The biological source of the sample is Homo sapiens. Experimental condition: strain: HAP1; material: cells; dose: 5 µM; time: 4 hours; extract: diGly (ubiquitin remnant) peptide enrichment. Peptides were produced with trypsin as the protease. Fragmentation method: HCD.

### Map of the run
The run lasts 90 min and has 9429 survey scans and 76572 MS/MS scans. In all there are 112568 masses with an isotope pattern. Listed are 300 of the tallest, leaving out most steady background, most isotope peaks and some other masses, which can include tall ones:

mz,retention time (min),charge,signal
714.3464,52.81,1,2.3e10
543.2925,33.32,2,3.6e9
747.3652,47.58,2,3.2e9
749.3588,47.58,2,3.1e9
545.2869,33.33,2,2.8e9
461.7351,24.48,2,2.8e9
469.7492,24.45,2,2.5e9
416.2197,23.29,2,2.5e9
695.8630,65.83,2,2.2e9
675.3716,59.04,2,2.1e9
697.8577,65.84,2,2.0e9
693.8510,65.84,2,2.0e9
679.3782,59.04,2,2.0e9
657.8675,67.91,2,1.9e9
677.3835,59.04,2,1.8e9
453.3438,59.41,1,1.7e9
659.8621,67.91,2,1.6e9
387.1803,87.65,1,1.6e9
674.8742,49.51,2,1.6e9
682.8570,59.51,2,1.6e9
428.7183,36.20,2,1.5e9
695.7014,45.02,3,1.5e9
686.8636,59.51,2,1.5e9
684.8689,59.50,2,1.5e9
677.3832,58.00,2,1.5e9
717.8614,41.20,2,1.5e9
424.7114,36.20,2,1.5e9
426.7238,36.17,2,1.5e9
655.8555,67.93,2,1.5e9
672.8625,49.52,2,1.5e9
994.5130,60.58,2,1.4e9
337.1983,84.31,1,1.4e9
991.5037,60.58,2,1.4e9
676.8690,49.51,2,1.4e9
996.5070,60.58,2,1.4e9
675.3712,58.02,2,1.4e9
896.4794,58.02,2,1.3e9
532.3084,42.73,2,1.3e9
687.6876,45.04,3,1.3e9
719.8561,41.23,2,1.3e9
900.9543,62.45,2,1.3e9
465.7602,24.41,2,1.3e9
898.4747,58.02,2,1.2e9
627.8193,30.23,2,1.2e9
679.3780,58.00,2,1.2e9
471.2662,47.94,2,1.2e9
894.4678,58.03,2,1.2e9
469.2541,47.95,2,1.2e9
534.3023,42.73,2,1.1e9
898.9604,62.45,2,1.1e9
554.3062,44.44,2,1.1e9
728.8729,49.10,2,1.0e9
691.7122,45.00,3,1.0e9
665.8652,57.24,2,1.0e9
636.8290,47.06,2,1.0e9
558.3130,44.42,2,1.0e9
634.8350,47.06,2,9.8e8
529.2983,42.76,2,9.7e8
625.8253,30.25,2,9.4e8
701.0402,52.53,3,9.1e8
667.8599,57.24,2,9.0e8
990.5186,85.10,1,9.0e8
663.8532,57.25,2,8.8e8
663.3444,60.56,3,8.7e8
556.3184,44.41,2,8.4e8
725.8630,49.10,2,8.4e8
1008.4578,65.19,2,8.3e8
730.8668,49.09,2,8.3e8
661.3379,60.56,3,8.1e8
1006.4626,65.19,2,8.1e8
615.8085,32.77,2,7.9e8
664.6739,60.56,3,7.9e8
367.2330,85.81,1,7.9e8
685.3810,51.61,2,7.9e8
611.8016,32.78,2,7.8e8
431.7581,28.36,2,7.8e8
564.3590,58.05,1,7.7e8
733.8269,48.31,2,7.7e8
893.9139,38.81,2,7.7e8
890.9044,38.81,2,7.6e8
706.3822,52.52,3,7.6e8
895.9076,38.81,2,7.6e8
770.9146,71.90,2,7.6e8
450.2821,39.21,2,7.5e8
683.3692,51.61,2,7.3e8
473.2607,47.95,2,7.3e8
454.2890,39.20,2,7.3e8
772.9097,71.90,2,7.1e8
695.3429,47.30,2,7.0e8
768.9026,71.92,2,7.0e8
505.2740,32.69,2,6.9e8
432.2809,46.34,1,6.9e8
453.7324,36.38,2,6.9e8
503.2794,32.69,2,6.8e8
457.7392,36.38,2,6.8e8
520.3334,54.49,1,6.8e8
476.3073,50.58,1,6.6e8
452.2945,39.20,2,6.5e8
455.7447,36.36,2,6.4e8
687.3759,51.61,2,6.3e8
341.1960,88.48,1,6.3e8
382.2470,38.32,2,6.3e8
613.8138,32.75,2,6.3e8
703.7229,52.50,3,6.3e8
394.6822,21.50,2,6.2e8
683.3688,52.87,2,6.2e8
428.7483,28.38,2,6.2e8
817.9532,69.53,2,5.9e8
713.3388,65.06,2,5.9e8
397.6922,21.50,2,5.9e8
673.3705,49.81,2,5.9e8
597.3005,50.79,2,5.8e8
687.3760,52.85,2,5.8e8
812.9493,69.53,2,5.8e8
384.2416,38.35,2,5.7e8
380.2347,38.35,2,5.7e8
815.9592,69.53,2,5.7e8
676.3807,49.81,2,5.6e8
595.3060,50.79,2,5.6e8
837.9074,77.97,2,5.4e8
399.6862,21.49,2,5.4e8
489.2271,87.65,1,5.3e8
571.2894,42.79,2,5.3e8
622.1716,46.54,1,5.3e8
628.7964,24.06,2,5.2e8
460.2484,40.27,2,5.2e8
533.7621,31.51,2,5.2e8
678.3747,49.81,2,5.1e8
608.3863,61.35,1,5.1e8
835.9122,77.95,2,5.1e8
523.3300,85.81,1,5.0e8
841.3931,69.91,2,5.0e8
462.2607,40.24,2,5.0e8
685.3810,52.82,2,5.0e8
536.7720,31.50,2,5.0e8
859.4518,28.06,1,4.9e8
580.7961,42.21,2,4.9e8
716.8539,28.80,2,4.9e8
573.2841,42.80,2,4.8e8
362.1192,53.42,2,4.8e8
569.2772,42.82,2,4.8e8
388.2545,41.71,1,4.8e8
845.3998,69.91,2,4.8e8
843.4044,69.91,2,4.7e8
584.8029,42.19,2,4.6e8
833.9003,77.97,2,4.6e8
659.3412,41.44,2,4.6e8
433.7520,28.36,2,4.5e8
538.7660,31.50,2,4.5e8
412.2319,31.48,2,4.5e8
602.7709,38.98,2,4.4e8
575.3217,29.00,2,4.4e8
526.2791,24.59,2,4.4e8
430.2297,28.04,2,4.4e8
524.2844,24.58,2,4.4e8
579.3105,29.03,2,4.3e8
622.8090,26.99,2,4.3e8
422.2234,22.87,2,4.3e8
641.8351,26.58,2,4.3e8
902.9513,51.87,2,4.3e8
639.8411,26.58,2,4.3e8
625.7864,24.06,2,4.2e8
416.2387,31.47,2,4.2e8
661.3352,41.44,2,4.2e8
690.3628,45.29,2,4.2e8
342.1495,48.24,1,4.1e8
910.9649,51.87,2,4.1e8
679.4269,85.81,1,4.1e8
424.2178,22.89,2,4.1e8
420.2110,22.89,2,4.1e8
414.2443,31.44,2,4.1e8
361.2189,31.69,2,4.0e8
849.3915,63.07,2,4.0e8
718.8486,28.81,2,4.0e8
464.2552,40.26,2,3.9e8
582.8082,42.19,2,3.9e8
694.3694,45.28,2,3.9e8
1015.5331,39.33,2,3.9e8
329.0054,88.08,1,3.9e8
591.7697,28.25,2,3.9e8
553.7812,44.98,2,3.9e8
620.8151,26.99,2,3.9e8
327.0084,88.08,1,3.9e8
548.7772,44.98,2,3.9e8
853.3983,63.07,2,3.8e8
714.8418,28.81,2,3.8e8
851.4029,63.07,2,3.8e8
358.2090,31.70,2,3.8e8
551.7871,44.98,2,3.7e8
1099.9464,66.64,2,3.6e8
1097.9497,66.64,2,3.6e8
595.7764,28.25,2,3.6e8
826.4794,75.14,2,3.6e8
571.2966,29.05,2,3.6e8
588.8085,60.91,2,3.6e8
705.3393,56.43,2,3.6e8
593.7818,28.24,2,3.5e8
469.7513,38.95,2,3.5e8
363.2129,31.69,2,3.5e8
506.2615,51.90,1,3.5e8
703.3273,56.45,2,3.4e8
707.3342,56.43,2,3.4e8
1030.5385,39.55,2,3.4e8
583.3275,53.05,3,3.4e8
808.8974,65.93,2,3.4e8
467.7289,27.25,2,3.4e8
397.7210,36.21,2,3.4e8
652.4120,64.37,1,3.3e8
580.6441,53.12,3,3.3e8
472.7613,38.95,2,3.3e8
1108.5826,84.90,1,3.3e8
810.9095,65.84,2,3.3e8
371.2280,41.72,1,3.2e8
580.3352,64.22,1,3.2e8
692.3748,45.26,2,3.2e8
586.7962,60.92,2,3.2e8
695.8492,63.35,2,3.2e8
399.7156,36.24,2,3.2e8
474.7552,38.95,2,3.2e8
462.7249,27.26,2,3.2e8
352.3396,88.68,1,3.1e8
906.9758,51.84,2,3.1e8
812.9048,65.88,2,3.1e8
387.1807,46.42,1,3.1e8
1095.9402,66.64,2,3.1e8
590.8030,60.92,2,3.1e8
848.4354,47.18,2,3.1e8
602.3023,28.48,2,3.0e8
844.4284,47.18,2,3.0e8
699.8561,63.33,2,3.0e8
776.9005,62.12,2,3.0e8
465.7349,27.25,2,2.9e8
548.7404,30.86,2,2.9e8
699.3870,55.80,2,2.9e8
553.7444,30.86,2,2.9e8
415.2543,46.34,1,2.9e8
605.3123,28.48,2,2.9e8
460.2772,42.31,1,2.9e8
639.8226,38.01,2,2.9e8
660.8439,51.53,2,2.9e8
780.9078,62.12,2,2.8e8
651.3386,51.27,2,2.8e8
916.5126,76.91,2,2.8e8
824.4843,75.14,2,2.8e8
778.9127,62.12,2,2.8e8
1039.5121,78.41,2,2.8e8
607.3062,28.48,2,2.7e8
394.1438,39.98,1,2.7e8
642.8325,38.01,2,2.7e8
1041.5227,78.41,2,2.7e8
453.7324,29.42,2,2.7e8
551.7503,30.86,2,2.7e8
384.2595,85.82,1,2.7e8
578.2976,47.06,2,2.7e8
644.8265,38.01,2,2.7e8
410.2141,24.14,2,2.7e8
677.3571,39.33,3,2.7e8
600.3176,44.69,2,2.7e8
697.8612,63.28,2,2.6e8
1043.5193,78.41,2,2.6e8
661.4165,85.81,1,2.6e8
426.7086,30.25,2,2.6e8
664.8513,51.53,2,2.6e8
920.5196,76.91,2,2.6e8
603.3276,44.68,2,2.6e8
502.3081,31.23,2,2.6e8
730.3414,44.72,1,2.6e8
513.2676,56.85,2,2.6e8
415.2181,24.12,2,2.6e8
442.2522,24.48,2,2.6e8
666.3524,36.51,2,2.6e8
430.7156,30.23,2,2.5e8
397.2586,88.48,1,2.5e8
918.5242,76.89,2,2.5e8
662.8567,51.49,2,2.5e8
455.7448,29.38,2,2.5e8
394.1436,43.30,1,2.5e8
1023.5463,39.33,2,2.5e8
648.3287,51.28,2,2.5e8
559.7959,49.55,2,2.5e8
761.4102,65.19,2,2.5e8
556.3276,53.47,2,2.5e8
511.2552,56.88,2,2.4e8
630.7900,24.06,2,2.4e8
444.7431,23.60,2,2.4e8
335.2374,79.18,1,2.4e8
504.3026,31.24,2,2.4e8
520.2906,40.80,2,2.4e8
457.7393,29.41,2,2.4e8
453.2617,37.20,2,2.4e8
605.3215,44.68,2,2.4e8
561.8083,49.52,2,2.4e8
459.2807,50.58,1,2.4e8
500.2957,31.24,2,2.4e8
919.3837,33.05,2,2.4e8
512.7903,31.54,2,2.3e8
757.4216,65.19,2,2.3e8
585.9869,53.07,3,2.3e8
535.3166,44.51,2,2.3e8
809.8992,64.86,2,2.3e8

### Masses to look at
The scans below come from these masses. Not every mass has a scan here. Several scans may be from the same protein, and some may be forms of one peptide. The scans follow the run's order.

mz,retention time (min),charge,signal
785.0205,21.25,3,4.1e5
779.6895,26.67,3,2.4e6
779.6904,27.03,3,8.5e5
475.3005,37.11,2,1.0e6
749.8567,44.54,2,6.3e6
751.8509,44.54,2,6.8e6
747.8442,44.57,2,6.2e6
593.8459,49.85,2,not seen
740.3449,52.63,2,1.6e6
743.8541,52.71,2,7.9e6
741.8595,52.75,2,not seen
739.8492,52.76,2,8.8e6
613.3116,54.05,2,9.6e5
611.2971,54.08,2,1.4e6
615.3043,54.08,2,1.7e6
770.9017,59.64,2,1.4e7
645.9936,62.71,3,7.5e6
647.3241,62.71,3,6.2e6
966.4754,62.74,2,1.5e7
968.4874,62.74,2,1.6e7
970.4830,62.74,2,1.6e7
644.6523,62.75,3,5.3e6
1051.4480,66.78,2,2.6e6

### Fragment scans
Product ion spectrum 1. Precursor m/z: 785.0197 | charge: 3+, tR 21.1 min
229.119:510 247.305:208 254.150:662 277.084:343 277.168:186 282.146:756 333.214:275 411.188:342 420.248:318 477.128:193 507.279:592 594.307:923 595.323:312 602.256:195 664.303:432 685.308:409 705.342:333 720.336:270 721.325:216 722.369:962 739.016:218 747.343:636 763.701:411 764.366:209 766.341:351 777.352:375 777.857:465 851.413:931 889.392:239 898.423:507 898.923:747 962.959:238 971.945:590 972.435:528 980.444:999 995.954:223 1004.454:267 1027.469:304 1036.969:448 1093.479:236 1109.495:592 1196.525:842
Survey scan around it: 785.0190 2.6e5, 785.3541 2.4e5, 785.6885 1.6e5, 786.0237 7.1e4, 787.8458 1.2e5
Ions assigned:
229.119	int. VE
254.150	a3
277.084	int. EM(+15.99)
282.146	b3
333.214	y3
411.188	b4
420.248	y4
507.279	y5
594.307	y6
705.342	y7-NH3
720.336	y13(2+)
722.369	y7
777.352	y14(2+)
777.857	y14(2+)+i
851.413	y8
898.423	y15(2+)
898.923	y15(2+)+i
971.945	y16(2+)
980.444	y9
1109.495	y10
1196.525	y11
First choice: (-17.03)-QAVEM(+15.99)K(+114.04)NDKSEEEQSSSSVK, probability 0.98
From: Isoform C1 of Heterogeneous nuclear ribonucleoproteins C1/C2 (HNRNPC, P07910-2) (or a close relative)

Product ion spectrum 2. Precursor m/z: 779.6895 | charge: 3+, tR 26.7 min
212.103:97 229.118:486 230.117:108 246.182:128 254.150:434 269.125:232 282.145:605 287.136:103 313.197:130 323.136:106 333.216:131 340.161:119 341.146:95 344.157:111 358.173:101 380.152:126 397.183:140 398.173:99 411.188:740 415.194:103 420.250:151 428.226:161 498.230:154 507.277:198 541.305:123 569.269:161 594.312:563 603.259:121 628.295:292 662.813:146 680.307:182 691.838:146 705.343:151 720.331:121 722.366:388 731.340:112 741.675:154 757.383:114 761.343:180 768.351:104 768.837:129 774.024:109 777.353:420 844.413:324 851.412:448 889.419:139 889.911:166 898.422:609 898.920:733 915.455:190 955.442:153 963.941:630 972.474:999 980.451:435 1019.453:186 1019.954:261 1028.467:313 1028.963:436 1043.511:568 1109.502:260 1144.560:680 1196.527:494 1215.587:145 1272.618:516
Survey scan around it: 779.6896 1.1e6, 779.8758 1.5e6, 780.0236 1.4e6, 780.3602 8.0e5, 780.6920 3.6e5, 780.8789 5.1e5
Compared with scan 1, the neutral mass is about 15.99 Da lighter. The peaks in common include scan 1's y6, y7, y8, y9, y10, y11, y13(2+) and y14(2+). Moved by the same mass, divided by the ion's charge: that scan's y16(2+) to 963.941.
Ions assigned:
229.118	int. VE
246.182	y2
254.150	a3
282.145	b3
333.216	y3
358.173	int. NDK
411.188	b4
420.250	y4
507.277	y5
594.312	y6
603.259	int. MK(+114.04)ND
662.813	y12(2+)
705.343	y7-NH3
720.331	y13(2+)
722.366	y7
768.351	y14-H2O(2+)
768.837	y14-NH3(2+)
774.024	p-NH3(3+)
777.353	y14(2+)
851.412	y8
889.419	y15-H2O(2+)
889.911	y15-NH3(2+)
898.422	b7
955.442	y16-NH3(2+)
963.941	y16(2+)
980.451	y9
1019.453	y17-H2O(2+)
1019.954	y17-NH3(2+)
1028.467	y17(2+)
1028.963	y17(2+)+i
1109.502	y10
1196.527	y11
First choice: (-17.03)-QAVEMK(+114.04)NDKSEEEQSSSSVK, probability 0.98
From: Isoform C1 of Heterogeneous nuclear ribonucleoproteins C1/C2 (HNRNPC, P07910-2) (or a close relative)

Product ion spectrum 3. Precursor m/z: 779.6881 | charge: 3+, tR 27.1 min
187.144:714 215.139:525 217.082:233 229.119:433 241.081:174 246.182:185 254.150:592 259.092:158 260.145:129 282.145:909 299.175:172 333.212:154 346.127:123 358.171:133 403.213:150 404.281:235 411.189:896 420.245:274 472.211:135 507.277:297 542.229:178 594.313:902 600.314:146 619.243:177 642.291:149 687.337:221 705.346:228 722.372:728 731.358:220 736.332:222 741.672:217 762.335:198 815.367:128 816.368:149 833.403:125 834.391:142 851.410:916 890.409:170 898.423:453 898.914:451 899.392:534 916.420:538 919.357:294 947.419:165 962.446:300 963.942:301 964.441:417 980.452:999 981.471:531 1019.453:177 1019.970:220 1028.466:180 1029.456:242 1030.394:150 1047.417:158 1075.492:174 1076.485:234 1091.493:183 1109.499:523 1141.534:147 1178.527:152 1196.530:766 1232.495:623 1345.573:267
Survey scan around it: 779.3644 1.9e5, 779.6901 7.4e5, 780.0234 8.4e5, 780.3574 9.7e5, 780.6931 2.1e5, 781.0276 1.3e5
Same precursor as scan 2 and at about the same time. A modification may sit on another residue here, which would move the fragments between the two sites. Shared peaks include scan 2's y6, y7, y8, y9, y10, y11, y16(2+) and y17(2+).
Ions assigned:
217.082	int. SE
229.119	int. VE
241.081	int. EE-H2O
246.182	y2
254.150	a3
259.092	int. EE
260.145	int. MK
282.145	b3
333.212	y3
346.127	int. SEE
358.171	int. DK(+114.04)
403.213	y4-NH3
411.189	b4
420.245	y4
507.277	y5
542.229	b5
594.313	y6
600.314	int. KNDK(+114.04)
705.346	y7-NH3
722.372	y7
833.403	y8-H2O
834.391	y8-NH3
851.410	y8
898.423	y15(2+)
899.392	b8
962.446	y9-H2O
963.942	y16(2+)
964.441	y16(2+)+i
980.452	y9
1019.453	y17-H2O(2+)
1028.466	y17(2+)
1091.493	y10-H2O
1109.499	y10
1141.534	b9
1178.527	y11-H2O
1196.530	y11
First choice: (-17.03)-QAVEMKNDK(+114.04)SEEEQSSSSVK, probability 0.99
From: Isoform C1 of Heterogeneous nuclear ribonucleoproteins C1/C2 (HNRNPC, P07910-2) (or a close relative)

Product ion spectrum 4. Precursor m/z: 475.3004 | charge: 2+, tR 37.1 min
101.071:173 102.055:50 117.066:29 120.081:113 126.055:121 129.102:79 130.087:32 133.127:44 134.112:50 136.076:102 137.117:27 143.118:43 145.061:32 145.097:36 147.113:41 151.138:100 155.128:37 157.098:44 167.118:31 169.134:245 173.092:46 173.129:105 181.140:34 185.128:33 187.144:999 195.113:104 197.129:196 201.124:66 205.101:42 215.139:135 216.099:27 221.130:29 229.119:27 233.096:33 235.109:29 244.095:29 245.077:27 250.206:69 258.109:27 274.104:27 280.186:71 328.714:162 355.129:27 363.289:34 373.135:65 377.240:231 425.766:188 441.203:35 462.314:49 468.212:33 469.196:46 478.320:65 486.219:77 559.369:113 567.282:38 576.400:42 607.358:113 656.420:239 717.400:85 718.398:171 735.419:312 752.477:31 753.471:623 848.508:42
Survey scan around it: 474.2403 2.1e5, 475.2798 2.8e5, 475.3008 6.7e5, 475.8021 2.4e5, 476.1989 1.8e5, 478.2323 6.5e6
Ions assigned:
169.134	a2
181.140	y1
197.129	b2
280.186	y5(2+)
328.714	y6(2+)
377.240	y7(2+)
425.766	y8(2+)
462.314	y4
559.369	y5
656.420	y6
753.471	y7
First choice: VPPPPPIAR(+6.02), probability 0.99
From: Isoform C1 of Heterogeneous nuclear ribonucleoproteins C1/C2 (HNRNPC, P07910-2) (or a close relative)

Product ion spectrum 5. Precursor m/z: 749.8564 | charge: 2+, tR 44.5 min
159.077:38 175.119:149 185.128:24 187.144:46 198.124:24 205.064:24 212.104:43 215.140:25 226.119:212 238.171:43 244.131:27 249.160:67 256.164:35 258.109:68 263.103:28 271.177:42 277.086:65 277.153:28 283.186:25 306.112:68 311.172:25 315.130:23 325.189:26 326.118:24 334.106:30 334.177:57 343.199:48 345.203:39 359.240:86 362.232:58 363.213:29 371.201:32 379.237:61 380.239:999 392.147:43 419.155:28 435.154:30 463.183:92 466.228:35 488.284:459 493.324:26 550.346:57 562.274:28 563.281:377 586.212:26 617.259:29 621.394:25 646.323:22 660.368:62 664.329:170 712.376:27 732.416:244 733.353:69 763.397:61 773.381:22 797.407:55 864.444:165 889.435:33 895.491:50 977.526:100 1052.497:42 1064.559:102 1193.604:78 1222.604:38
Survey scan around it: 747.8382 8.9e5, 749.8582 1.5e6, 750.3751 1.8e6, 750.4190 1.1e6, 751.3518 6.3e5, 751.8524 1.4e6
Ions assigned:
159.077	b2
238.171	y2
306.112	b3
334.106	int. GM[+15.9949]E
435.154	b4
466.228	y3
563.281	y4
617.259	b6-H2O
646.323	y5-H2O
664.329	y5
763.397	y6
864.444	y7
977.526	y8
1064.559	y9
1193.604	y10
First choice: TGM[+15.9949]ESLTVTPC[+125.0477]SK[+4.0251], probability 0.90
From: Pre-mRNA-splicing factor ATP-dependent RNA helicase DHX16 (DHX16, O60231)

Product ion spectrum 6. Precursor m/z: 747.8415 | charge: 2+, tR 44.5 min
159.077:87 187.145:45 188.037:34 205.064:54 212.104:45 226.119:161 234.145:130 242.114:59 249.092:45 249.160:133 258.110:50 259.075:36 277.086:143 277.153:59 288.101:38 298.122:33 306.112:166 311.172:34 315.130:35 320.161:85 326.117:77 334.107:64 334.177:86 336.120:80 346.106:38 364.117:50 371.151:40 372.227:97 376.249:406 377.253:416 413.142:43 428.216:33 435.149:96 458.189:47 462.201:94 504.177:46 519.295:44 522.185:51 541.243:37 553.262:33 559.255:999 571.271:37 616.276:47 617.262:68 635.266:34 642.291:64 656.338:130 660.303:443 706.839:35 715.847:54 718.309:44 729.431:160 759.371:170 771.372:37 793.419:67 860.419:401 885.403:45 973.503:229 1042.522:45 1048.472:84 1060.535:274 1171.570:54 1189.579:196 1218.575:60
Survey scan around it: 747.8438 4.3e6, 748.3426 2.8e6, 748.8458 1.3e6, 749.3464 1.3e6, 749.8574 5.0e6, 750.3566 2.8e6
Compared with scan 5, the neutral mass is about 4.03 Da lighter. The peaks in common include that scan's b2 and b3. Shifted by that mass: scan 5's y2 to 234.145, y3 to 462.201, y4 to 559.255, y5 to 660.303, y6 to 759.371.
Ions assigned:
159.077	b2
205.064	int. GM[+15.9949]
234.145	y2
242.114	b3-CH4SO
249.092	int. M[+15.9949]E-CO
259.075	int. M[+15.9949]E-H2O
277.086	int. M[+15.9949]E
288.101	b3-H2O
298.122	int. PC[+125.0477]-CO
306.112	b3
326.117	int. PC[+125.0477]
334.107	int. GM[+15.9949]E
346.106	int. M[+15.9949]ES-H2O
364.117	int. M[+15.9949]ES
458.189	b5-CH4SO
462.201	y3
504.177	b5-H2O
522.185	b5
541.243	y4-H2O
559.255	y4
571.271	b6-CH4SO
617.262	b6-H2O
635.266	b6
642.291	y5-H2O
660.303	y5
715.847	p-CH4SO(2+)
718.309	b7-H2O
759.371	y6
860.419	y7
973.503	y8
1042.522	y9-H2O
1060.535	y9
1171.570	y10-H2O
1189.579	y10
First choice: TGM[+15.9949]ESLTVTPC[+125.0477]SK, probability 0.90
From: Pre-mRNA-splicing factor ATP-dependent RNA helicase DHX16 (DHX16, O60231)

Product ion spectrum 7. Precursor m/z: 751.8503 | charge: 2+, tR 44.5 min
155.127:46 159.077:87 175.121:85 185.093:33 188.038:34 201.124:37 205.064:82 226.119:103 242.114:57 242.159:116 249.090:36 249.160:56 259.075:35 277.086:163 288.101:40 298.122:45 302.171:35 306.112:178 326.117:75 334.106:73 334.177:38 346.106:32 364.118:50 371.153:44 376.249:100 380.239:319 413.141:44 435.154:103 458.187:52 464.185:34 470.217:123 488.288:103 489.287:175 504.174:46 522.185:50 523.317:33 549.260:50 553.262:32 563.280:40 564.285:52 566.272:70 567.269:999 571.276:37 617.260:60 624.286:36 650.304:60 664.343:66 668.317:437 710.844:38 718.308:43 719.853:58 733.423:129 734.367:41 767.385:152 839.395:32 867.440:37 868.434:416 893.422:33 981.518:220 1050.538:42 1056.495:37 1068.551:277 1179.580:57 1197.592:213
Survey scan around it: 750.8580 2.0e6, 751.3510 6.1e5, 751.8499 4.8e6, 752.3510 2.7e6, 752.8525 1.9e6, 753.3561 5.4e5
Compared with scan 6, the neutral mass is about 8.02 Da heavier. Shared peaks include scan 6's b2, b3 and b5. Moved by the same mass: scan 6's y2 to 242.159, y3 to 470.217, y4 to 567.269, y5 to 668.317, y6 to 767.385.
Ions assigned:
155.127	y1
159.077	b2
201.124	int. SL
205.064	int. GM[+15.9949]
242.114	b3-CH4SO
242.159	y2
249.090	int. M[+15.9949]E-CO
259.075	int. M[+15.9949]E-H2O
277.086	int. M[+15.9949]E
288.101	b3-H2O
298.122	int. PC[+125.0477]-CO
302.171	int. SLT
306.112	b3
326.117	int. PC[+125.0477]
334.106	int. GM[+15.9949]E
346.106	int. M[+15.9949]ES-H2O
364.118	int. M[+15.9949]ES
435.154	b4
458.187	b5-CH4SO
470.217	y3
504.174	b5-H2O
522.185	b5
549.260	y4-H2O
567.269	y4
571.276	b6-CH4SO
617.260	b6-H2O
650.304	y5-H2O
668.317	y5
718.308	b7-H2O
719.853	p-CH4SO(2+)
767.385	y6
868.434	y7
981.518	y8
1050.538	y9-H2O
1068.551	y9
1179.580	y10-H2O
1197.592	y10
First choice: TGM[+15.9949]ESLTVTPC[+125.0477]SK[+8.0142], probability 0.90
From: Pre-mRNA-splicing factor ATP-dependent RNA helicase DHX16 (DHX16, O60231)

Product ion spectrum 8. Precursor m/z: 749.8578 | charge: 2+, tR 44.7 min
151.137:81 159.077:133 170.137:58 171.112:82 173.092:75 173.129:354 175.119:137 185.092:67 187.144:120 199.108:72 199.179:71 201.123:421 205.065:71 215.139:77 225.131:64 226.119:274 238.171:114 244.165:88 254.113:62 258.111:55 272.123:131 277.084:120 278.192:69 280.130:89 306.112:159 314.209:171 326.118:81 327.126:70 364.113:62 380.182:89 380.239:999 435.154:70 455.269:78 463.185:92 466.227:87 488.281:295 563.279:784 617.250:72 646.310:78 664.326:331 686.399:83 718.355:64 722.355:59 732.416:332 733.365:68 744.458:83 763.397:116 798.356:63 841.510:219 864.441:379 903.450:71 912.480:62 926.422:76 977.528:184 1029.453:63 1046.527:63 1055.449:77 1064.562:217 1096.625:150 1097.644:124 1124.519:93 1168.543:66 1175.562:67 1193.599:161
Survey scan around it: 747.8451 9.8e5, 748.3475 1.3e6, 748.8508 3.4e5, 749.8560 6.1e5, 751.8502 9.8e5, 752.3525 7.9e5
Same precursor as scan 5 and at about the same time. The peaks in common include that scan's y3, y4, y5, y6, y7, y8, y9 and y10.
Ions assigned:
151.137	y1
159.077	b2
238.171	y2
306.112	b3
314.209	int. LTV
435.154	b4
466.227	y3
563.279	y4
646.310	y5-H2O
664.326	y5
763.397	y6
864.441	y7
977.528	y8
1064.562	y9
1193.599	y10
First choice: TGM[+15.9949]ESLTVTPC[+125.0477]SK[+4.0251], probability 0.90
From: Pre-mRNA-splicing factor ATP-dependent RNA helicase DHX16 (DHX16, O60231)

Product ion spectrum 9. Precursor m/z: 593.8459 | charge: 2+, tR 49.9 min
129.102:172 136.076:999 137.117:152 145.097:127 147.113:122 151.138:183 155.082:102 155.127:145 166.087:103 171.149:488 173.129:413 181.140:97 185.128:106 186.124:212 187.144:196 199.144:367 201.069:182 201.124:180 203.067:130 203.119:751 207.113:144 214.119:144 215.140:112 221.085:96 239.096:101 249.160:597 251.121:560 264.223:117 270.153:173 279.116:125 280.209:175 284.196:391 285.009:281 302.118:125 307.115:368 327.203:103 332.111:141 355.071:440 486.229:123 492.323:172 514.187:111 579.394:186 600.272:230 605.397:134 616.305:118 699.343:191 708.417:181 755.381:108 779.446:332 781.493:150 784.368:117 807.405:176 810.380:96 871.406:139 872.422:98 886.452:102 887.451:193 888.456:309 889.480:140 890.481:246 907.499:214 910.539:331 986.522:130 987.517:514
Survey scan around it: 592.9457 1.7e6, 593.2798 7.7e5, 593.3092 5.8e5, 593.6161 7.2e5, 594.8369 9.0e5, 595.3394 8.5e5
Ions assigned:
136.076	imm Y
137.117	y1-H2O
155.127	y1
249.160	a2
579.394	y5
781.493	y7
910.539	y8
First choice: YIETTPLTIK(+8.01), probability 0.50
From: Zinc finger protein 638 (ZNF638, Q14966), if the peptide is right

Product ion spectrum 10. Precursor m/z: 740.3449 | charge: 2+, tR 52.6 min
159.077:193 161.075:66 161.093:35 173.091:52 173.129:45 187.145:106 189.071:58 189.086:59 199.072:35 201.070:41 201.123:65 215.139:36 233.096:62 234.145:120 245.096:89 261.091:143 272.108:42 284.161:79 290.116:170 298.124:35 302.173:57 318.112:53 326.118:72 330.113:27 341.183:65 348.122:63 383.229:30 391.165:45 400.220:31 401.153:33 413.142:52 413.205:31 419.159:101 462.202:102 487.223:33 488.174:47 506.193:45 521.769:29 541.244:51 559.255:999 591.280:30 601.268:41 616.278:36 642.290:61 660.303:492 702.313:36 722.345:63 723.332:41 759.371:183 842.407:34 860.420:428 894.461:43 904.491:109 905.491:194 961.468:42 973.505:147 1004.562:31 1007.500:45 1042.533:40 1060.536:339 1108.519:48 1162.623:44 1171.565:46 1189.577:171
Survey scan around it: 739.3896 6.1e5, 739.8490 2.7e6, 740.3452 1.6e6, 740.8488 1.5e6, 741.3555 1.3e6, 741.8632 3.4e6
Ions assigned:
159.077	b2
161.075	int. GM-CO
173.129	int. SL-CO
187.145	int. LT-CO
189.071	int. GM
201.123	int. SL
215.139	int. LT
233.096	int. ME-CO
234.145	y2
261.091	int. ME
272.108	b3-H2O
284.161	int. SLT-H2O
290.116	b3
298.124	int. PC[+125.0477]-CO
302.173	int. SLT
318.112	int. GME
326.118	int. PC[+125.0477]
330.113	int. MES-H2O
348.122	int. MES
391.165	a4
401.153	b4-H2O
419.159	b4
462.202	y3
506.193	b5
521.769	y9-H2O(2+)
541.244	y4-H2O
559.255	y4
601.268	b6-H2O
642.290	y5-H2O
660.303	y5
702.313	b7-H2O
759.371	y6
842.407	y7-H2O
860.420	y7
973.505	y8
1042.533	y9-H2O
1060.536	y9
1171.565	y10-H2O
1189.577	y10
First choice: TGMESLTVTPC[+125.0477]SK as its M+1 isotope, probability 0.90
From: Pre-mRNA-splicing factor ATP-dependent RNA helicase DHX16 (DHX16, O60231)

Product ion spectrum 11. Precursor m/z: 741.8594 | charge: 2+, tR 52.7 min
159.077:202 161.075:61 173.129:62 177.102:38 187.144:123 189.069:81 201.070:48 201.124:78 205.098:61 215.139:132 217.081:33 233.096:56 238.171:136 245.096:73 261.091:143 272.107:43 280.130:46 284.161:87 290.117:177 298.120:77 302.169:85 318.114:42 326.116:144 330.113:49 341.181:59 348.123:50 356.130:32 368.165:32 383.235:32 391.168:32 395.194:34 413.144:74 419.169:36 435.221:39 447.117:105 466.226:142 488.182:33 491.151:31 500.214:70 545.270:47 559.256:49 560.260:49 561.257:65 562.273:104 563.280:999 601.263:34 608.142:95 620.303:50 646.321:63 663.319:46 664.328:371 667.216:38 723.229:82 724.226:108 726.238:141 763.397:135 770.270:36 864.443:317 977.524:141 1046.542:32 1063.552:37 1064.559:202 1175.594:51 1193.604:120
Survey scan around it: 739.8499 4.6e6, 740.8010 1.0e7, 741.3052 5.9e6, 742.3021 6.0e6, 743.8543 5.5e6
Against scan 5, this peptide measures about 15.99 Da lighter. Shared peaks include that scan's y3, y4, y5, y6, y7, y8, y9 and y10. Shifted by that mass: that scan's b3 to 290.117.
Ions assigned:
159.077	b2
161.075	int. GM-CO
173.129	int. SL-CO
187.144	int. LT-CO
189.069	int. GM
201.124	int. SL
215.139	int. LT
217.081	int. ES
233.096	int. ME-CO
238.171	y2
261.091	int. ME
272.107	b3-H2O
284.161	int. SLT-H2O
290.117	b3
298.120	int. PC[+125.0477]-CO
302.169	int. SLT
318.114	int. GME
326.116	int. PC[+125.0477]
330.113	int. MES-H2O
348.123	int. MES
466.226	y3
488.182	b5-H2O
545.270	y4-H2O
563.280	y4
601.263	b6-H2O
646.321	y5-H2O
664.328	y5
763.397	y6
864.443	y7
977.524	y8
1046.542	y9-H2O
1064.559	y9
1175.594	y10-H2O
1193.604	y10
First choice: TGMESLTVTPC[+125.0477]SK[+4.0251], probability 0.90
From: Pre-mRNA-splicing factor ATP-dependent RNA helicase DHX16 (DHX16, O60231)

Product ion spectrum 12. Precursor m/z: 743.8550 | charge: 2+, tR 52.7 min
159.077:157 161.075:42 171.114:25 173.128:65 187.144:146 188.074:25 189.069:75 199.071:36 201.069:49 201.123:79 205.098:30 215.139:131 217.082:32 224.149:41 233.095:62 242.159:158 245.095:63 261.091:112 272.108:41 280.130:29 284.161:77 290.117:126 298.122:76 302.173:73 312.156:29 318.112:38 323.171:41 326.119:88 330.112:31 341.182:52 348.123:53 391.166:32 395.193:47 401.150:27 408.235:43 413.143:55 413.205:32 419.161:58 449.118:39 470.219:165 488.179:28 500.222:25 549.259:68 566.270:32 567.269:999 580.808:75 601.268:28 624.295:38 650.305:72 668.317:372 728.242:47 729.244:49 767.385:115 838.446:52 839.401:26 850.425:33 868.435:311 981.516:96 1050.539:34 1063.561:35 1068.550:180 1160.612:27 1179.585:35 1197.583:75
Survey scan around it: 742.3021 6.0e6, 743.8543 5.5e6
Compared with scan 7, this peptide measures about 15.99 Da lighter. The peaks in common include scan 7's y3, y4, y5, y6, y7, y8, y9 and y10. Shifted by that mass: that scan's b3 to 290.117, b4 to 419.161.
Ions assigned:
159.077	b2
161.075	int. GM-CO
173.128	int. SL-CO
187.144	int. LT-CO
189.069	int. GM
199.071	int. ES-H2O
201.123	int. SL
215.139	int. LT
217.082	int. ES
224.149	y2-H2O
233.095	int. ME-CO
242.159	y2
261.091	int. ME
272.108	b3-H2O
284.161	int. SLT-H2O
290.117	b3
298.122	int. PC[+125.0477]-CO
302.173	int. SLT
318.112	int. GME
326.119	int. PC[+125.0477]
330.112	int. MES-H2O
348.123	int. MES
391.166	a4
401.150	b4-H2O
419.161	b4
470.219	y3
488.179	b5-H2O
549.259	y4-H2O
567.269	y4
601.268	b6-H2O
650.305	y5-H2O
668.317	y5
767.385	y6
850.425	y7-H2O
868.435	y7
981.516	y8
1050.539	y9-H2O
1068.550	y9
1179.585	y10-H2O
1197.583	y10
First choice: TGMESLTVTPC[+125.0477]SK[+8.0142], probability 0.90
From: Pre-mRNA-splicing factor ATP-dependent RNA helicase DHX16 (DHX16, O60231)

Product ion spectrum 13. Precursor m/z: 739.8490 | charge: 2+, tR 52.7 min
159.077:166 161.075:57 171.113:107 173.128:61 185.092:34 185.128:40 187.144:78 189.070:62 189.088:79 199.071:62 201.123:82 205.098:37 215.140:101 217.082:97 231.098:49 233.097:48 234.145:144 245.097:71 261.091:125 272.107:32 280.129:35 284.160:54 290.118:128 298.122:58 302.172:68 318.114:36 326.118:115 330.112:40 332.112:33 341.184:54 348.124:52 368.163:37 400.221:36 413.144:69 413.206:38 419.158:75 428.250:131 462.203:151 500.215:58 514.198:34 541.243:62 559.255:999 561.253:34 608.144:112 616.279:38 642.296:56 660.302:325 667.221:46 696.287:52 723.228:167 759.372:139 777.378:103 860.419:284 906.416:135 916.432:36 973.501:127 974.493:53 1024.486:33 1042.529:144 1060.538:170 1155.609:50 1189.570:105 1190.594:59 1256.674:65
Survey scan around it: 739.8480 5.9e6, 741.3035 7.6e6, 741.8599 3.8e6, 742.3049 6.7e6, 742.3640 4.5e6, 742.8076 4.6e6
Against scan 11, this peptide measures about 4.02 Da lighter. Recurring here: scan 11's b2 and b3. Moved by the same mass: that scan's y2 to 234.145, y3 to 462.203, y4 to 559.255, y5 to 660.302, y6 to 759.372.
Ions assigned:
159.077	b2
161.075	int. GM-CO
173.128	int. SL-CO
187.144	int. LT-CO
189.070	int. GM
189.088	int. ES-CO
199.071	int. ES-H2O
201.123	int. SL
215.140	int. LT
217.082	int. ES
233.097	int. ME-CO
234.145	y2
261.091	int. ME
272.107	b3-H2O
284.160	int. SLT-H2O
290.118	b3
298.122	int. PC[+125.0477]-CO
302.172	int. SLT
318.114	int. GME
326.118	int. PC[+125.0477]
330.112	int. MES-H2O
348.124	int. MES
419.158	b4
462.203	y3
514.198	int. TPC[+125.0477]S
541.243	y4-H2O
559.255	y4
642.296	y5-H2O
660.302	y5
759.372	y6
860.419	y7
973.501	y8
1042.529	y9-H2O
1060.538	y9
1189.570	y10
First choice: TGMESLTVTPC[+125.0477]SK, probability 0.90
From: Pre-mRNA-splicing factor ATP-dependent RNA helicase DHX16 (DHX16, O60231)

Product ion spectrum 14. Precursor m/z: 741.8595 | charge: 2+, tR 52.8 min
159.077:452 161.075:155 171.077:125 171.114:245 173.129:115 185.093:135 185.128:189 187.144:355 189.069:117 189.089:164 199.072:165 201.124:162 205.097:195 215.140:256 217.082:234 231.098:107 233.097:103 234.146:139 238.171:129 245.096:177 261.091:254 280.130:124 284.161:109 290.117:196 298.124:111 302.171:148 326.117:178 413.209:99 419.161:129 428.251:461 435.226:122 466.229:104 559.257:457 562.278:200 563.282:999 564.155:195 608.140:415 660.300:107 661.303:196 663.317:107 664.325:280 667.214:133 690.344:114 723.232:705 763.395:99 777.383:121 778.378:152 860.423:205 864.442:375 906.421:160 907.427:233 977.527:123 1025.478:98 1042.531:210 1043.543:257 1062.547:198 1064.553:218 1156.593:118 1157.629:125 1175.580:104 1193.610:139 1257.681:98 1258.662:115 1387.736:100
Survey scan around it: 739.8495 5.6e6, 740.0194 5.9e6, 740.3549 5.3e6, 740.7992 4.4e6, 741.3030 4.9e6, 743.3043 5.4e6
The same precursor as scan 11 and at about the same time. The peaks in common include that scan's y3, y4, y5, y6, y7, y8, y9 and y10.
Ions assigned:
159.077	b2
238.171	y2
284.161	int. SLT-H2O
290.117	b3
302.171	int. SLT
419.161	b4
466.229	y3
563.282	y4
664.325	y5
763.395	y6
864.442	y7
977.527	y8
1064.553	y9
1175.580	y10-H2O
1193.610	y10
First choice: TGMESLTVTPC[+125.0477]SK[+4.0251], probability 0.90
From: Pre-mRNA-splicing factor ATP-dependent RNA helicase DHX16 (DHX16, O60231)

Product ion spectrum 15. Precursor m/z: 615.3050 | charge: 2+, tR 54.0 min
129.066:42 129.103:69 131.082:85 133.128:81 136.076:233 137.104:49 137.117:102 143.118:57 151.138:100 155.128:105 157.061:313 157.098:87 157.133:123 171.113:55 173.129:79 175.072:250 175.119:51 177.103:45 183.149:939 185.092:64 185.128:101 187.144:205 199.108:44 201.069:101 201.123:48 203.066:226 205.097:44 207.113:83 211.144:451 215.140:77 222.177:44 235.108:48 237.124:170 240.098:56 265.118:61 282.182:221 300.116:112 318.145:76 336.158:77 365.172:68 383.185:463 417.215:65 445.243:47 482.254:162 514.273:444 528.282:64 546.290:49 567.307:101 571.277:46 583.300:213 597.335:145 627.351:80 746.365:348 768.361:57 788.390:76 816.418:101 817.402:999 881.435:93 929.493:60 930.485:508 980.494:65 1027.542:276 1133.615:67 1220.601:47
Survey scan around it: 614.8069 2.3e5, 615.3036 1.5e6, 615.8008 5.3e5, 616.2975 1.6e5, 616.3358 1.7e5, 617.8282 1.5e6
Ions assigned:
136.076	imm Y
137.117	y1-H2O
155.128	y1
157.133	int. LA-CO
173.129	int. TV-CO
175.072	a2
183.149	int. PL-CO
185.128	int. LA
201.123	int. TV
203.066	b2
207.113	int. AY-CO
211.144	int. PL
235.108	int. AY
237.124	int. YT-CO
265.118	int. YT
282.182	int. PLA
300.116	b3
318.145	int. AYT-H2O
336.158	int. AYT
365.172	y5-NH3(2+)
383.185	y2
445.243	int. PLAY
482.254	y3
514.273	y8(2+)
546.290	int. PLAYT
583.300	y4
746.365	y5
817.402	y6
930.485	y7
1027.542	y8
First choice: SDPLAYTVC[+125.0477]K[+8.0142], probability 0.90
From: Histone-lysine N-methyltransferase SMYD3 (SMYD3, Q9H7B4)

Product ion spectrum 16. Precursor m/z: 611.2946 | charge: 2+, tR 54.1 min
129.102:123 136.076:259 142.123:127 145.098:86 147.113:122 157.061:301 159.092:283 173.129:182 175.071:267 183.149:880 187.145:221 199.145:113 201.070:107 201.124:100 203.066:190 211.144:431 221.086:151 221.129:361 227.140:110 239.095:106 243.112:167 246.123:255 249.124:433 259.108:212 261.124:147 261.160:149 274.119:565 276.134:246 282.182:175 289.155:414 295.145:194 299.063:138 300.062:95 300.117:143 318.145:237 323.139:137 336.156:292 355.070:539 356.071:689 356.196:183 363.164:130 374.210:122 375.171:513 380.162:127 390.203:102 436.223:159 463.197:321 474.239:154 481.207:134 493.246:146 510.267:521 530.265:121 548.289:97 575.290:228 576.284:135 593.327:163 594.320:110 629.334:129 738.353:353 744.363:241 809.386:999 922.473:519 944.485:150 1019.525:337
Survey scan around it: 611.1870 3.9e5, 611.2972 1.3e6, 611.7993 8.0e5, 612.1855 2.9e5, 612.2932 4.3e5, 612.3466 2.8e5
Compared with scan 15, the neutral mass is about 8.02 Da lighter. The peaks in common include scan 15's b2 and b3. Shifted by that mass: scan 15's y1 to 147.113, y2 to 375.171, y3 to 474.239, y4 to 575.290, y5 to 738.353.
Ions assigned:
129.102	y1-H2O
136.076	imm Y
147.113	y1
175.071	a2
203.066	b2
282.182	int. PLA
300.117	b3
318.145	int. AYT-H2O
336.156	int. AYT
375.171	y2
474.239	y3
510.267	y8(2+)
575.290	y4
738.353	y5
809.386	y6
922.473	y7
1019.525	y8
First choice: SDPLAYTVC[+125.0477]K, probability 0.90
From: Histone-lysine N-methyltransferase SMYD3 (SMYD3, Q9H7B4)

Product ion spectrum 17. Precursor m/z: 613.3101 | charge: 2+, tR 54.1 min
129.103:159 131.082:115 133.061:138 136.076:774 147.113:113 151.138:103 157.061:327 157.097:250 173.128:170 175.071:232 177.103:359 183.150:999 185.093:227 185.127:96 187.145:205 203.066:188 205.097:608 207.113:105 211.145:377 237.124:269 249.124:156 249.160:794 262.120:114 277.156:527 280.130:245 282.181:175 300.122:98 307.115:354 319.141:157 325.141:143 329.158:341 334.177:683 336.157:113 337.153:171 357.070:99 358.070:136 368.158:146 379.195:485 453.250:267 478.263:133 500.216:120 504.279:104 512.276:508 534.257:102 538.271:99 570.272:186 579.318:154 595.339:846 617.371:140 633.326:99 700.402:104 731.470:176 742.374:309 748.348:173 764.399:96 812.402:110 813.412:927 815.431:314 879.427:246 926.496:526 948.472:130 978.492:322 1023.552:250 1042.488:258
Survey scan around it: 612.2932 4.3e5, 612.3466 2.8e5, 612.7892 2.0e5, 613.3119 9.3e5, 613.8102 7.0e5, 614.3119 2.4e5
Against scan 16, this peptide measures about 4.03 Da heavier. Recurring here: that scan's b2 and b3. Shifted by that mass: that scan's y1 to 151.138, y2 to 379.195, y3 to 478.263, y4 to 579.318, y5 to 742.374.
Ions assigned:
136.076	imm Y
151.138	y1
175.071	a2
203.066	b2
282.181	int. PLA
300.122	b3
336.157	int. AYT
379.195	y2
478.263	y3
512.276	y8(2+)
579.318	y4
742.374	y5
748.348	b7
813.412	y6
926.496	y7
1023.552	y8
First choice: SDPLAYTVC[+125.0477]K[+4.0251], probability 0.90
From: Histone-lysine N-methyltransferase SMYD3 (SMYD3, Q9H7B4)

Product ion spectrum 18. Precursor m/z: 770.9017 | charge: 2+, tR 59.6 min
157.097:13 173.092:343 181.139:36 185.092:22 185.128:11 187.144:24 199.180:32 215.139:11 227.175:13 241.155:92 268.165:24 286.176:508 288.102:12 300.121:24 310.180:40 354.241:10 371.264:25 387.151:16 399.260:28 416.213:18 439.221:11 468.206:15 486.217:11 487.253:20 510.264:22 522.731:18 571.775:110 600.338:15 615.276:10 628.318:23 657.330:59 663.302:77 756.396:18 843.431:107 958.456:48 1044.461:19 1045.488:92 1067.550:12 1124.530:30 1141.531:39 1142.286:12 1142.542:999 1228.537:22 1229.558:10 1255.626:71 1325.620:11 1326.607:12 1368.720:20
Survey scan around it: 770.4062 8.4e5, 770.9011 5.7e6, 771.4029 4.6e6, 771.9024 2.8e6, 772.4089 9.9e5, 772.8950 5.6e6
Ions assigned:
157.097	int. PS-CO
173.092	b2
181.139	y1
185.092	int. PS
185.128	int. AL
199.180	int. LL-CO
227.175	int. LL
268.165	b3-H2O
286.176	b3
300.121	int. PSD
310.180	y2
371.264	a4
387.151	int. PSDS
399.260	b4
439.221	y3
486.217	int. PSDSV
510.264	y4
571.775	y10(2+)
628.318	y11(2+)
657.330	y5
756.396	y6
843.431	y7
958.456	y8
1045.488	y9
1124.530	y10-H2O
1142.542	y10
1255.626	y11
1368.720	y12
First choice: TALLPSDSVFAEER(+6.02), probability 0.99
From: Zinc finger protein 638 (ZNF638, Q14966)

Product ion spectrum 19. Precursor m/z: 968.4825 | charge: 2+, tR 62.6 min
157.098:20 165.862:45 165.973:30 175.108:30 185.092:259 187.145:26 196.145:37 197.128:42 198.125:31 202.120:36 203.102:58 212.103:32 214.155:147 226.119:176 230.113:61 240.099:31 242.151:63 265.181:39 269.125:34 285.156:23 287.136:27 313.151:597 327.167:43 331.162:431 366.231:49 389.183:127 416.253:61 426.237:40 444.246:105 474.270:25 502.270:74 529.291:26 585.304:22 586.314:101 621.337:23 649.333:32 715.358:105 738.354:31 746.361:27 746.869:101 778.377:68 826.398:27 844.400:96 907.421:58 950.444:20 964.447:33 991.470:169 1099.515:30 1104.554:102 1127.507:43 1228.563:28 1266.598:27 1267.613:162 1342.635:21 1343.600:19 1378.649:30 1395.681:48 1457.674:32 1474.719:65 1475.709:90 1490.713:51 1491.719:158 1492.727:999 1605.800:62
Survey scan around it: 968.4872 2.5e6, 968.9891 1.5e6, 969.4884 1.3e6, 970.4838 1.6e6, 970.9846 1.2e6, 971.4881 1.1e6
Ions assigned:
175.108	a2
185.092	b2-H2O
198.125	int. PQ-CO
202.120	int. TQ-CO
203.102	b2
212.103	int. TQ-H2O
214.155	int. QI-CO
226.119	int. PQ
230.113	int. TQ
242.151	int. QI
265.181	y2
313.151	b3-H2O
331.162	b3
366.231	y3
389.183	int. PQY
416.253	a4
426.237	b4-H2O
444.246	b4
502.270	int. IPQY
529.291	y4
586.314	y5
649.333	int. PQYLF
715.358	y6
738.354	y12-NH3(2+)
746.869	y12(2+)
778.377	int. PQYLFE
844.400	y7
991.470	y8
1104.554	y9
1267.613	y10
1378.649	y11-NH3
1395.681	y11
1474.719	y12-H2O
1475.709	y12-NH3
1492.727	y12
1605.800	y13
First choice: TTQIPQYLFEEGYTNK(+4.03), probability 0.99
From: Pre-mRNA-splicing factor ATP-dependent RNA helicase DHX16 (DHX16, O60231)

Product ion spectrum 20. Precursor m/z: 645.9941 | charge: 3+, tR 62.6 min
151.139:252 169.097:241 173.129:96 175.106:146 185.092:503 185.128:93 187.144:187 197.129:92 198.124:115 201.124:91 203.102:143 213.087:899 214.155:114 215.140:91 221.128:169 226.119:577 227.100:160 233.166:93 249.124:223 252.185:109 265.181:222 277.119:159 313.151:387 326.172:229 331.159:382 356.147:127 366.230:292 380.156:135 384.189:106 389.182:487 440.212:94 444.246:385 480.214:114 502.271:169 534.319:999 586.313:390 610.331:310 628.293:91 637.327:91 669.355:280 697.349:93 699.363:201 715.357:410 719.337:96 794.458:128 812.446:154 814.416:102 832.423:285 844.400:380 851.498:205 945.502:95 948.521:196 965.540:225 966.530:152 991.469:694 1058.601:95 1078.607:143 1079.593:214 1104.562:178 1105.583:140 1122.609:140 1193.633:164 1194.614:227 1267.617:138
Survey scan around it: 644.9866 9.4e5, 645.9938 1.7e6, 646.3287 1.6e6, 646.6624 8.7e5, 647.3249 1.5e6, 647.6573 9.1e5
The same neutral mass as scan 19, in a different charge state and at about the same time. The peaks in common include scan 19's y2, y3, y5, y6, y7, y8, y9 and y10.
Ions assigned:
151.139	y1
175.106	a2
185.092	b2-H2O
203.102	b2
265.181	y2
313.151	b3-H2O
331.159	b3
366.230	y3
389.182	int. PQY
444.246	b4
502.271	int. IPQY
586.313	y5
669.355	b6
697.349	y6-H2O
715.357	y6
814.416	b7-H2O
832.423	b7
844.400	y7
945.502	b8
991.469	y8
1104.562	y9
1267.617	y10
First choice: TTQIPQYLFEEGYTNK(+4.03), probability 0.99
From: Pre-mRNA-splicing factor ATP-dependent RNA helicase DHX16 (DHX16, O60231)

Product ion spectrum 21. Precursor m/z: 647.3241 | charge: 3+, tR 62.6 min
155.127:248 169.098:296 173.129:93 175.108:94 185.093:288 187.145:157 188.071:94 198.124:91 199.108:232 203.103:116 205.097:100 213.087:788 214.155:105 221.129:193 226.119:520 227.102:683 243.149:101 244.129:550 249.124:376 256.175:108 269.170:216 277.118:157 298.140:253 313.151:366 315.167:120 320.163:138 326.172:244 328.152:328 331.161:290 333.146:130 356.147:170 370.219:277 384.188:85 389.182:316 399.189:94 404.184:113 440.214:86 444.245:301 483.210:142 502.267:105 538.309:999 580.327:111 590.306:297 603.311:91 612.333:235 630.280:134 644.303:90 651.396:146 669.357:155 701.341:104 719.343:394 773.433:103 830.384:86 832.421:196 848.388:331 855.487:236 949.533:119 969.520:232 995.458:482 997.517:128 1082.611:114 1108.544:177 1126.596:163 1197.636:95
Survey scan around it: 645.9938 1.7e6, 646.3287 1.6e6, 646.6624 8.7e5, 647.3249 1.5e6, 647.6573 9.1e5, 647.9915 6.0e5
Compared with scan 20, the neutral mass is about 3.99 Da heavier. Shared peaks include scan 20's b2, b3, b4, b6 and b7. Moved by the same mass: scan 20's y1 to 155.127, y2 to 269.170, y3 to 370.219, y5 to 590.306, y6 to 719.343.
Ions assigned:
155.127	y1
175.108	a2
185.093	b2-H2O
203.103	b2
269.170	y2
313.151	b3-H2O
331.161	b3
370.219	y3
389.182	int. PQY
444.245	b4
502.267	int. IPQY
590.306	y5
669.357	b6
701.341	y6-H2O
719.343	y6
830.384	y7-H2O
832.421	b7
848.388	y7
995.458	y8
1108.544	y9
First choice: TTQIPQYLFEEGYTNK(+8.01), probability 0.99
From: Pre-mRNA-splicing factor ATP-dependent RNA helicase DHX16 (DHX16, O60231)

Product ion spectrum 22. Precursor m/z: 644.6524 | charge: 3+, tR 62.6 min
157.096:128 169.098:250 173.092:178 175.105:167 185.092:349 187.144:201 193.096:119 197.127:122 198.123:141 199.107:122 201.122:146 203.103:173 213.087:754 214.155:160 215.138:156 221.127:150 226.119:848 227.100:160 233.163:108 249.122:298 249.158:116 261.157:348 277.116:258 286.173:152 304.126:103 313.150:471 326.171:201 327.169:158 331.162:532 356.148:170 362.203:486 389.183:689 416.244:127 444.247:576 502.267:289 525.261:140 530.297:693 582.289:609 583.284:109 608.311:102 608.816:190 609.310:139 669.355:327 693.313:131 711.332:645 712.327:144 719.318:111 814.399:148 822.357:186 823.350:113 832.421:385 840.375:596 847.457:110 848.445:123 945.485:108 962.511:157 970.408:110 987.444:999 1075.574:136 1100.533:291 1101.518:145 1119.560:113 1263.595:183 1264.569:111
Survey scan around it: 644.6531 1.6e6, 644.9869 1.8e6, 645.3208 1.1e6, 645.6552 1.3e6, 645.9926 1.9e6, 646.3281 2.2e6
Against scan 19, the neutral mass is about 4.02 Da lighter. Recurring here: that scan's b2, b3 and b4. Moved by the same mass: scan 19's y5 to 582.289, y6 to 711.332, y7 to 840.375, y8 to 987.444, y9 to 1100.533.
Ions assigned:
173.092	y3-NH3(2+)
185.092	b2-H2O
198.123	int. PQ-CO
203.103	b2
226.119	int. PQ
261.157	y2
313.150	b3-H2O
331.162	b3
362.203	y3
389.183	int. PQY
444.247	b4
502.267	int. IPQY
582.289	y5
669.355	b6
711.332	y6
822.357	y7-H2O
823.350	y7-NH3
832.421	b7
840.375	y7
970.408	y8-NH3
987.444	y8
1100.533	y9
1263.595	y10
First choice: TTQIPQYLFEEGYTNK, probability 0.99
From: Pre-mRNA-splicing factor ATP-dependent RNA helicase DHX16 (DHX16, O60231)

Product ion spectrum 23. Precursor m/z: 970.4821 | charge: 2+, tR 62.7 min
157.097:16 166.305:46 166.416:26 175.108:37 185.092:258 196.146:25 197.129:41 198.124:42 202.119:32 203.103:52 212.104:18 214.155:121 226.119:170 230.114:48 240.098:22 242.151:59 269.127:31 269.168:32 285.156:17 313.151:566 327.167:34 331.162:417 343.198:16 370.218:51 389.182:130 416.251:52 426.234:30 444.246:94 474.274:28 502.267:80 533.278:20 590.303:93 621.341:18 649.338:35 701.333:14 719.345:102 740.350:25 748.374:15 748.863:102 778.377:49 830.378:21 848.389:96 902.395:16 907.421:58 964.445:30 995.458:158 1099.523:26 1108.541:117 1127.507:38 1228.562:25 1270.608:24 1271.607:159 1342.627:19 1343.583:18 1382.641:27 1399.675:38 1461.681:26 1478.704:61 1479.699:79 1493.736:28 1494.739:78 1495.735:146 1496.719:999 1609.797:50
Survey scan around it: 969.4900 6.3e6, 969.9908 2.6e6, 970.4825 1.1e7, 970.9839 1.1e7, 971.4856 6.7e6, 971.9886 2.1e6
The same neutral mass as scan 21, in a different charge state and at about the same time. The peaks in common include that scan's b4, y2, y3, y5, y6, y7, y8 and y9.
Ions assigned:
175.108	a2
185.092	b2-H2O
198.124	int. PQ-CO
202.119	int. TQ-CO
203.103	b2
212.104	int. TQ-H2O
214.155	int. QI-CO
226.119	int. PQ
230.114	int. TQ
242.151	int. QI
269.168	y2
313.151	b3-H2O
331.162	b3
343.198	int. TQI
370.218	y3
389.182	int. PQY
416.251	a4
426.234	b4-H2O
444.246	b4
502.267	int. IPQY
533.278	y4
590.303	y5
649.338	int. PQYLF
701.333	y6-H2O
719.345	y6
740.350	y12-NH3(2+)
748.863	y12(2+)
778.377	int. PQYLFE
830.378	y7-H2O
848.389	y7
995.458	y8
1108.541	y9
1271.607	y10
1382.641	y11-NH3
1399.675	y11
1478.704	y12-H2O
1479.699	y12-NH3
1496.719	y12
1609.797	y13
First choice: TTQIPQYLFEEGYTNK(+8.01), probability 0.99
From: Pre-mRNA-splicing factor ATP-dependent RNA helicase DHX16 (DHX16, O60231)

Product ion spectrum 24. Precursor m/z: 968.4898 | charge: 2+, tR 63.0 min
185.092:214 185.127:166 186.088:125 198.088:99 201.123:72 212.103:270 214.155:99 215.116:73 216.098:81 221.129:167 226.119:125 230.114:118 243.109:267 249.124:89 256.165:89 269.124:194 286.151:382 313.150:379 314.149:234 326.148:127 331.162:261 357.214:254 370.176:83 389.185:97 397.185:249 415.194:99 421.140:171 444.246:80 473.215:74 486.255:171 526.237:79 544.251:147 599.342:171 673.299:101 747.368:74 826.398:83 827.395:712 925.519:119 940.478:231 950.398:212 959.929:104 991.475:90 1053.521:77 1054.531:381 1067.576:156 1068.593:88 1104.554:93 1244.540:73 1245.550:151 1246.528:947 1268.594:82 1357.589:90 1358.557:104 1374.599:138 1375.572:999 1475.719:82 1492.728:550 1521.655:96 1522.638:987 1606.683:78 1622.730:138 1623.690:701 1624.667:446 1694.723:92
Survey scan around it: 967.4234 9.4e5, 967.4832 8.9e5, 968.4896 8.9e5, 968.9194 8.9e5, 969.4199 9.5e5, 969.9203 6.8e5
Same neutral mass as scan 20, in a different charge state and at about the same time. The peaks in common include scan 20's b3, b4, y8 and y9.
Ions assigned:
185.092	b2-H2O
313.150	b3-H2O
331.162	b3
444.246	b4
991.475	y8
1104.554	y9
1492.728	y12
First choice: TTQIPQYLFEEGYTNK(+4.03), probability 0.60
From: Pre-mRNA-splicing factor ATP-dependent RNA helicase DHX16 (DHX16, O60231), if the peptide is right

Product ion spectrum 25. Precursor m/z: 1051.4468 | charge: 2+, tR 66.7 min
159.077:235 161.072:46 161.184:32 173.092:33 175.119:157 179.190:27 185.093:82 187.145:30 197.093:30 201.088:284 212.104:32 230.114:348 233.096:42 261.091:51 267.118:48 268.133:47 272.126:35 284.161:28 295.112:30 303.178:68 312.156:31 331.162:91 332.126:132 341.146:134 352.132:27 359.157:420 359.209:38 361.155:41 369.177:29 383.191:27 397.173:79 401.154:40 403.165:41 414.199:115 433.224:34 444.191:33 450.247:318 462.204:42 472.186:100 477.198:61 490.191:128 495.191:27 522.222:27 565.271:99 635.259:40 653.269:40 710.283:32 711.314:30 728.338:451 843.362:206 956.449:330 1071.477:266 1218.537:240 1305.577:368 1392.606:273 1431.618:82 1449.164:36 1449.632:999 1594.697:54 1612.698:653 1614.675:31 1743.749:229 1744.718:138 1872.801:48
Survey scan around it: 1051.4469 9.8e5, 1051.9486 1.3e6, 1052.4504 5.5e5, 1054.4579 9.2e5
Ions assigned:
159.077	b2
173.092	int. AE-CO
175.119	y1
201.088	int. AE
212.104	b3-H2O
230.114	b3
233.096	int. EM-CO
261.091	int. EM
267.118	int. MY-CO
272.126	int. AAE
295.112	int. MY
303.178	y2
331.162	a4
332.126	int. AEM
341.146	b4-H2O
352.132	int. MYG
359.157	b4
403.165	int. AAEM
433.224	y3-NH3
450.247	y3
472.186	b5-H2O
495.191	int. AEMY
565.271	y4
710.283	b7
711.314	y5-NH3
728.338	y5
843.362	y6
956.449	y7
1071.477	y8
1218.537	y9
1305.577	y10
1392.606	y11
1431.618	y12-H2O
1449.632	y12
1594.697	y13-H2O
1612.698	y13
1743.749	y14
First choice: SAAEMYGSSFDLDYDFQR, probability 0.99
From: Isoform C1 of Heterogeneous nuclear ribonucleoproteins C1/C2 (HNRNPC, P07910-2)

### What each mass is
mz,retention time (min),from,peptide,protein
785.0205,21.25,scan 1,(-17.03)-QAVEM(+15.99)K(+114.04)NDKSEEEQSSSSVK,HNRNPC (or a close relative)
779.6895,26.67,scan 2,(-17.03)-QAVEMK(+114.04)NDKSEEEQSSSSVK,HNRNPC (or a close relative)
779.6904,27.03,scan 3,(-17.03)-QAVEMKNDK(+114.04)SEEEQSSSSVK,HNRNPC (or a close relative)
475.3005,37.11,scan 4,VPPPPPIAR(+6.02),HNRNPC (or a close relative)
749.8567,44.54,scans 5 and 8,TGM[+15.9949]ESLTVTPC[+125.0477]SK[+4.0251],DHX16
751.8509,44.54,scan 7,TGM[+15.9949]ESLTVTPC[+125.0477]SK[+8.0142],DHX16
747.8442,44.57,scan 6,TGM[+15.9949]ESLTVTPC[+125.0477]SK,DHX16
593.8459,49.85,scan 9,YIETTPLTIK(+8.01) (uncertain),"ZNF638, if the peptide is right"
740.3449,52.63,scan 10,TGMESLTVTPC[+125.0477]SK as its M+1 isotope,DHX16
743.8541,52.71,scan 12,TGMESLTVTPC[+125.0477]SK[+8.0142],DHX16
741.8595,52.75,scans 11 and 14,TGMESLTVTPC[+125.0477]SK[+4.0251],DHX16
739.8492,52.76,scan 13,TGMESLTVTPC[+125.0477]SK,DHX16
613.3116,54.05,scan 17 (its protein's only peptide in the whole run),SDPLAYTVC[+125.0477]K[+4.0251],SMYD3 (rests on one peptide)
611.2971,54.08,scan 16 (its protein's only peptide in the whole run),SDPLAYTVC[+125.0477]K,SMYD3 (rests on one peptide)
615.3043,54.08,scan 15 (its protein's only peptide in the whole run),SDPLAYTVC[+125.0477]K[+8.0142],SMYD3 (rests on one peptide)
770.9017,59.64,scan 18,TALLPSDSVFAEER(+6.02),ZNF638
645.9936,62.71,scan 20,TTQIPQYLFEEGYTNK(+4.03),DHX16
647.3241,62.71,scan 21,TTQIPQYLFEEGYTNK(+8.01),DHX16
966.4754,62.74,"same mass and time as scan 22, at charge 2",TTQIPQYLFEEGYTNK,DHX16
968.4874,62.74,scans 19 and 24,TTQIPQYLFEEGYTNK(+4.03),DHX16
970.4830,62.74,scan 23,TTQIPQYLFEEGYTNK(+8.01),DHX16
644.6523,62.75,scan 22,TTQIPQYLFEEGYTNK,DHX16
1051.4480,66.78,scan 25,SAAEMYGSSFDLDYDFQR,HNRNPC

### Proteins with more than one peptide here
- Scans 1, 2, 3, 4 and 25: 3 peptides of Isoform C1 of Heterogeneous nuclear ribonucleoproteins C1/C2 (HNRNPC, P07910-2). These scans cover residues 100-117, 130-138 and 211-230 of its 293 residues. 2 of the peptides could also come from a close relative.
- Scans 5, 6, 7, 8, 10, 11, 12, 13, 14, 19, 20, 21, 22 and 23: 2 peptides of Pre-mRNA-splicing factor ATP-dependent RNA helicase DHX16 (DHX16, O60231). These scans cover residues 429-444 and 704-716 of its 1041 residues. Scan 24 may belong here too.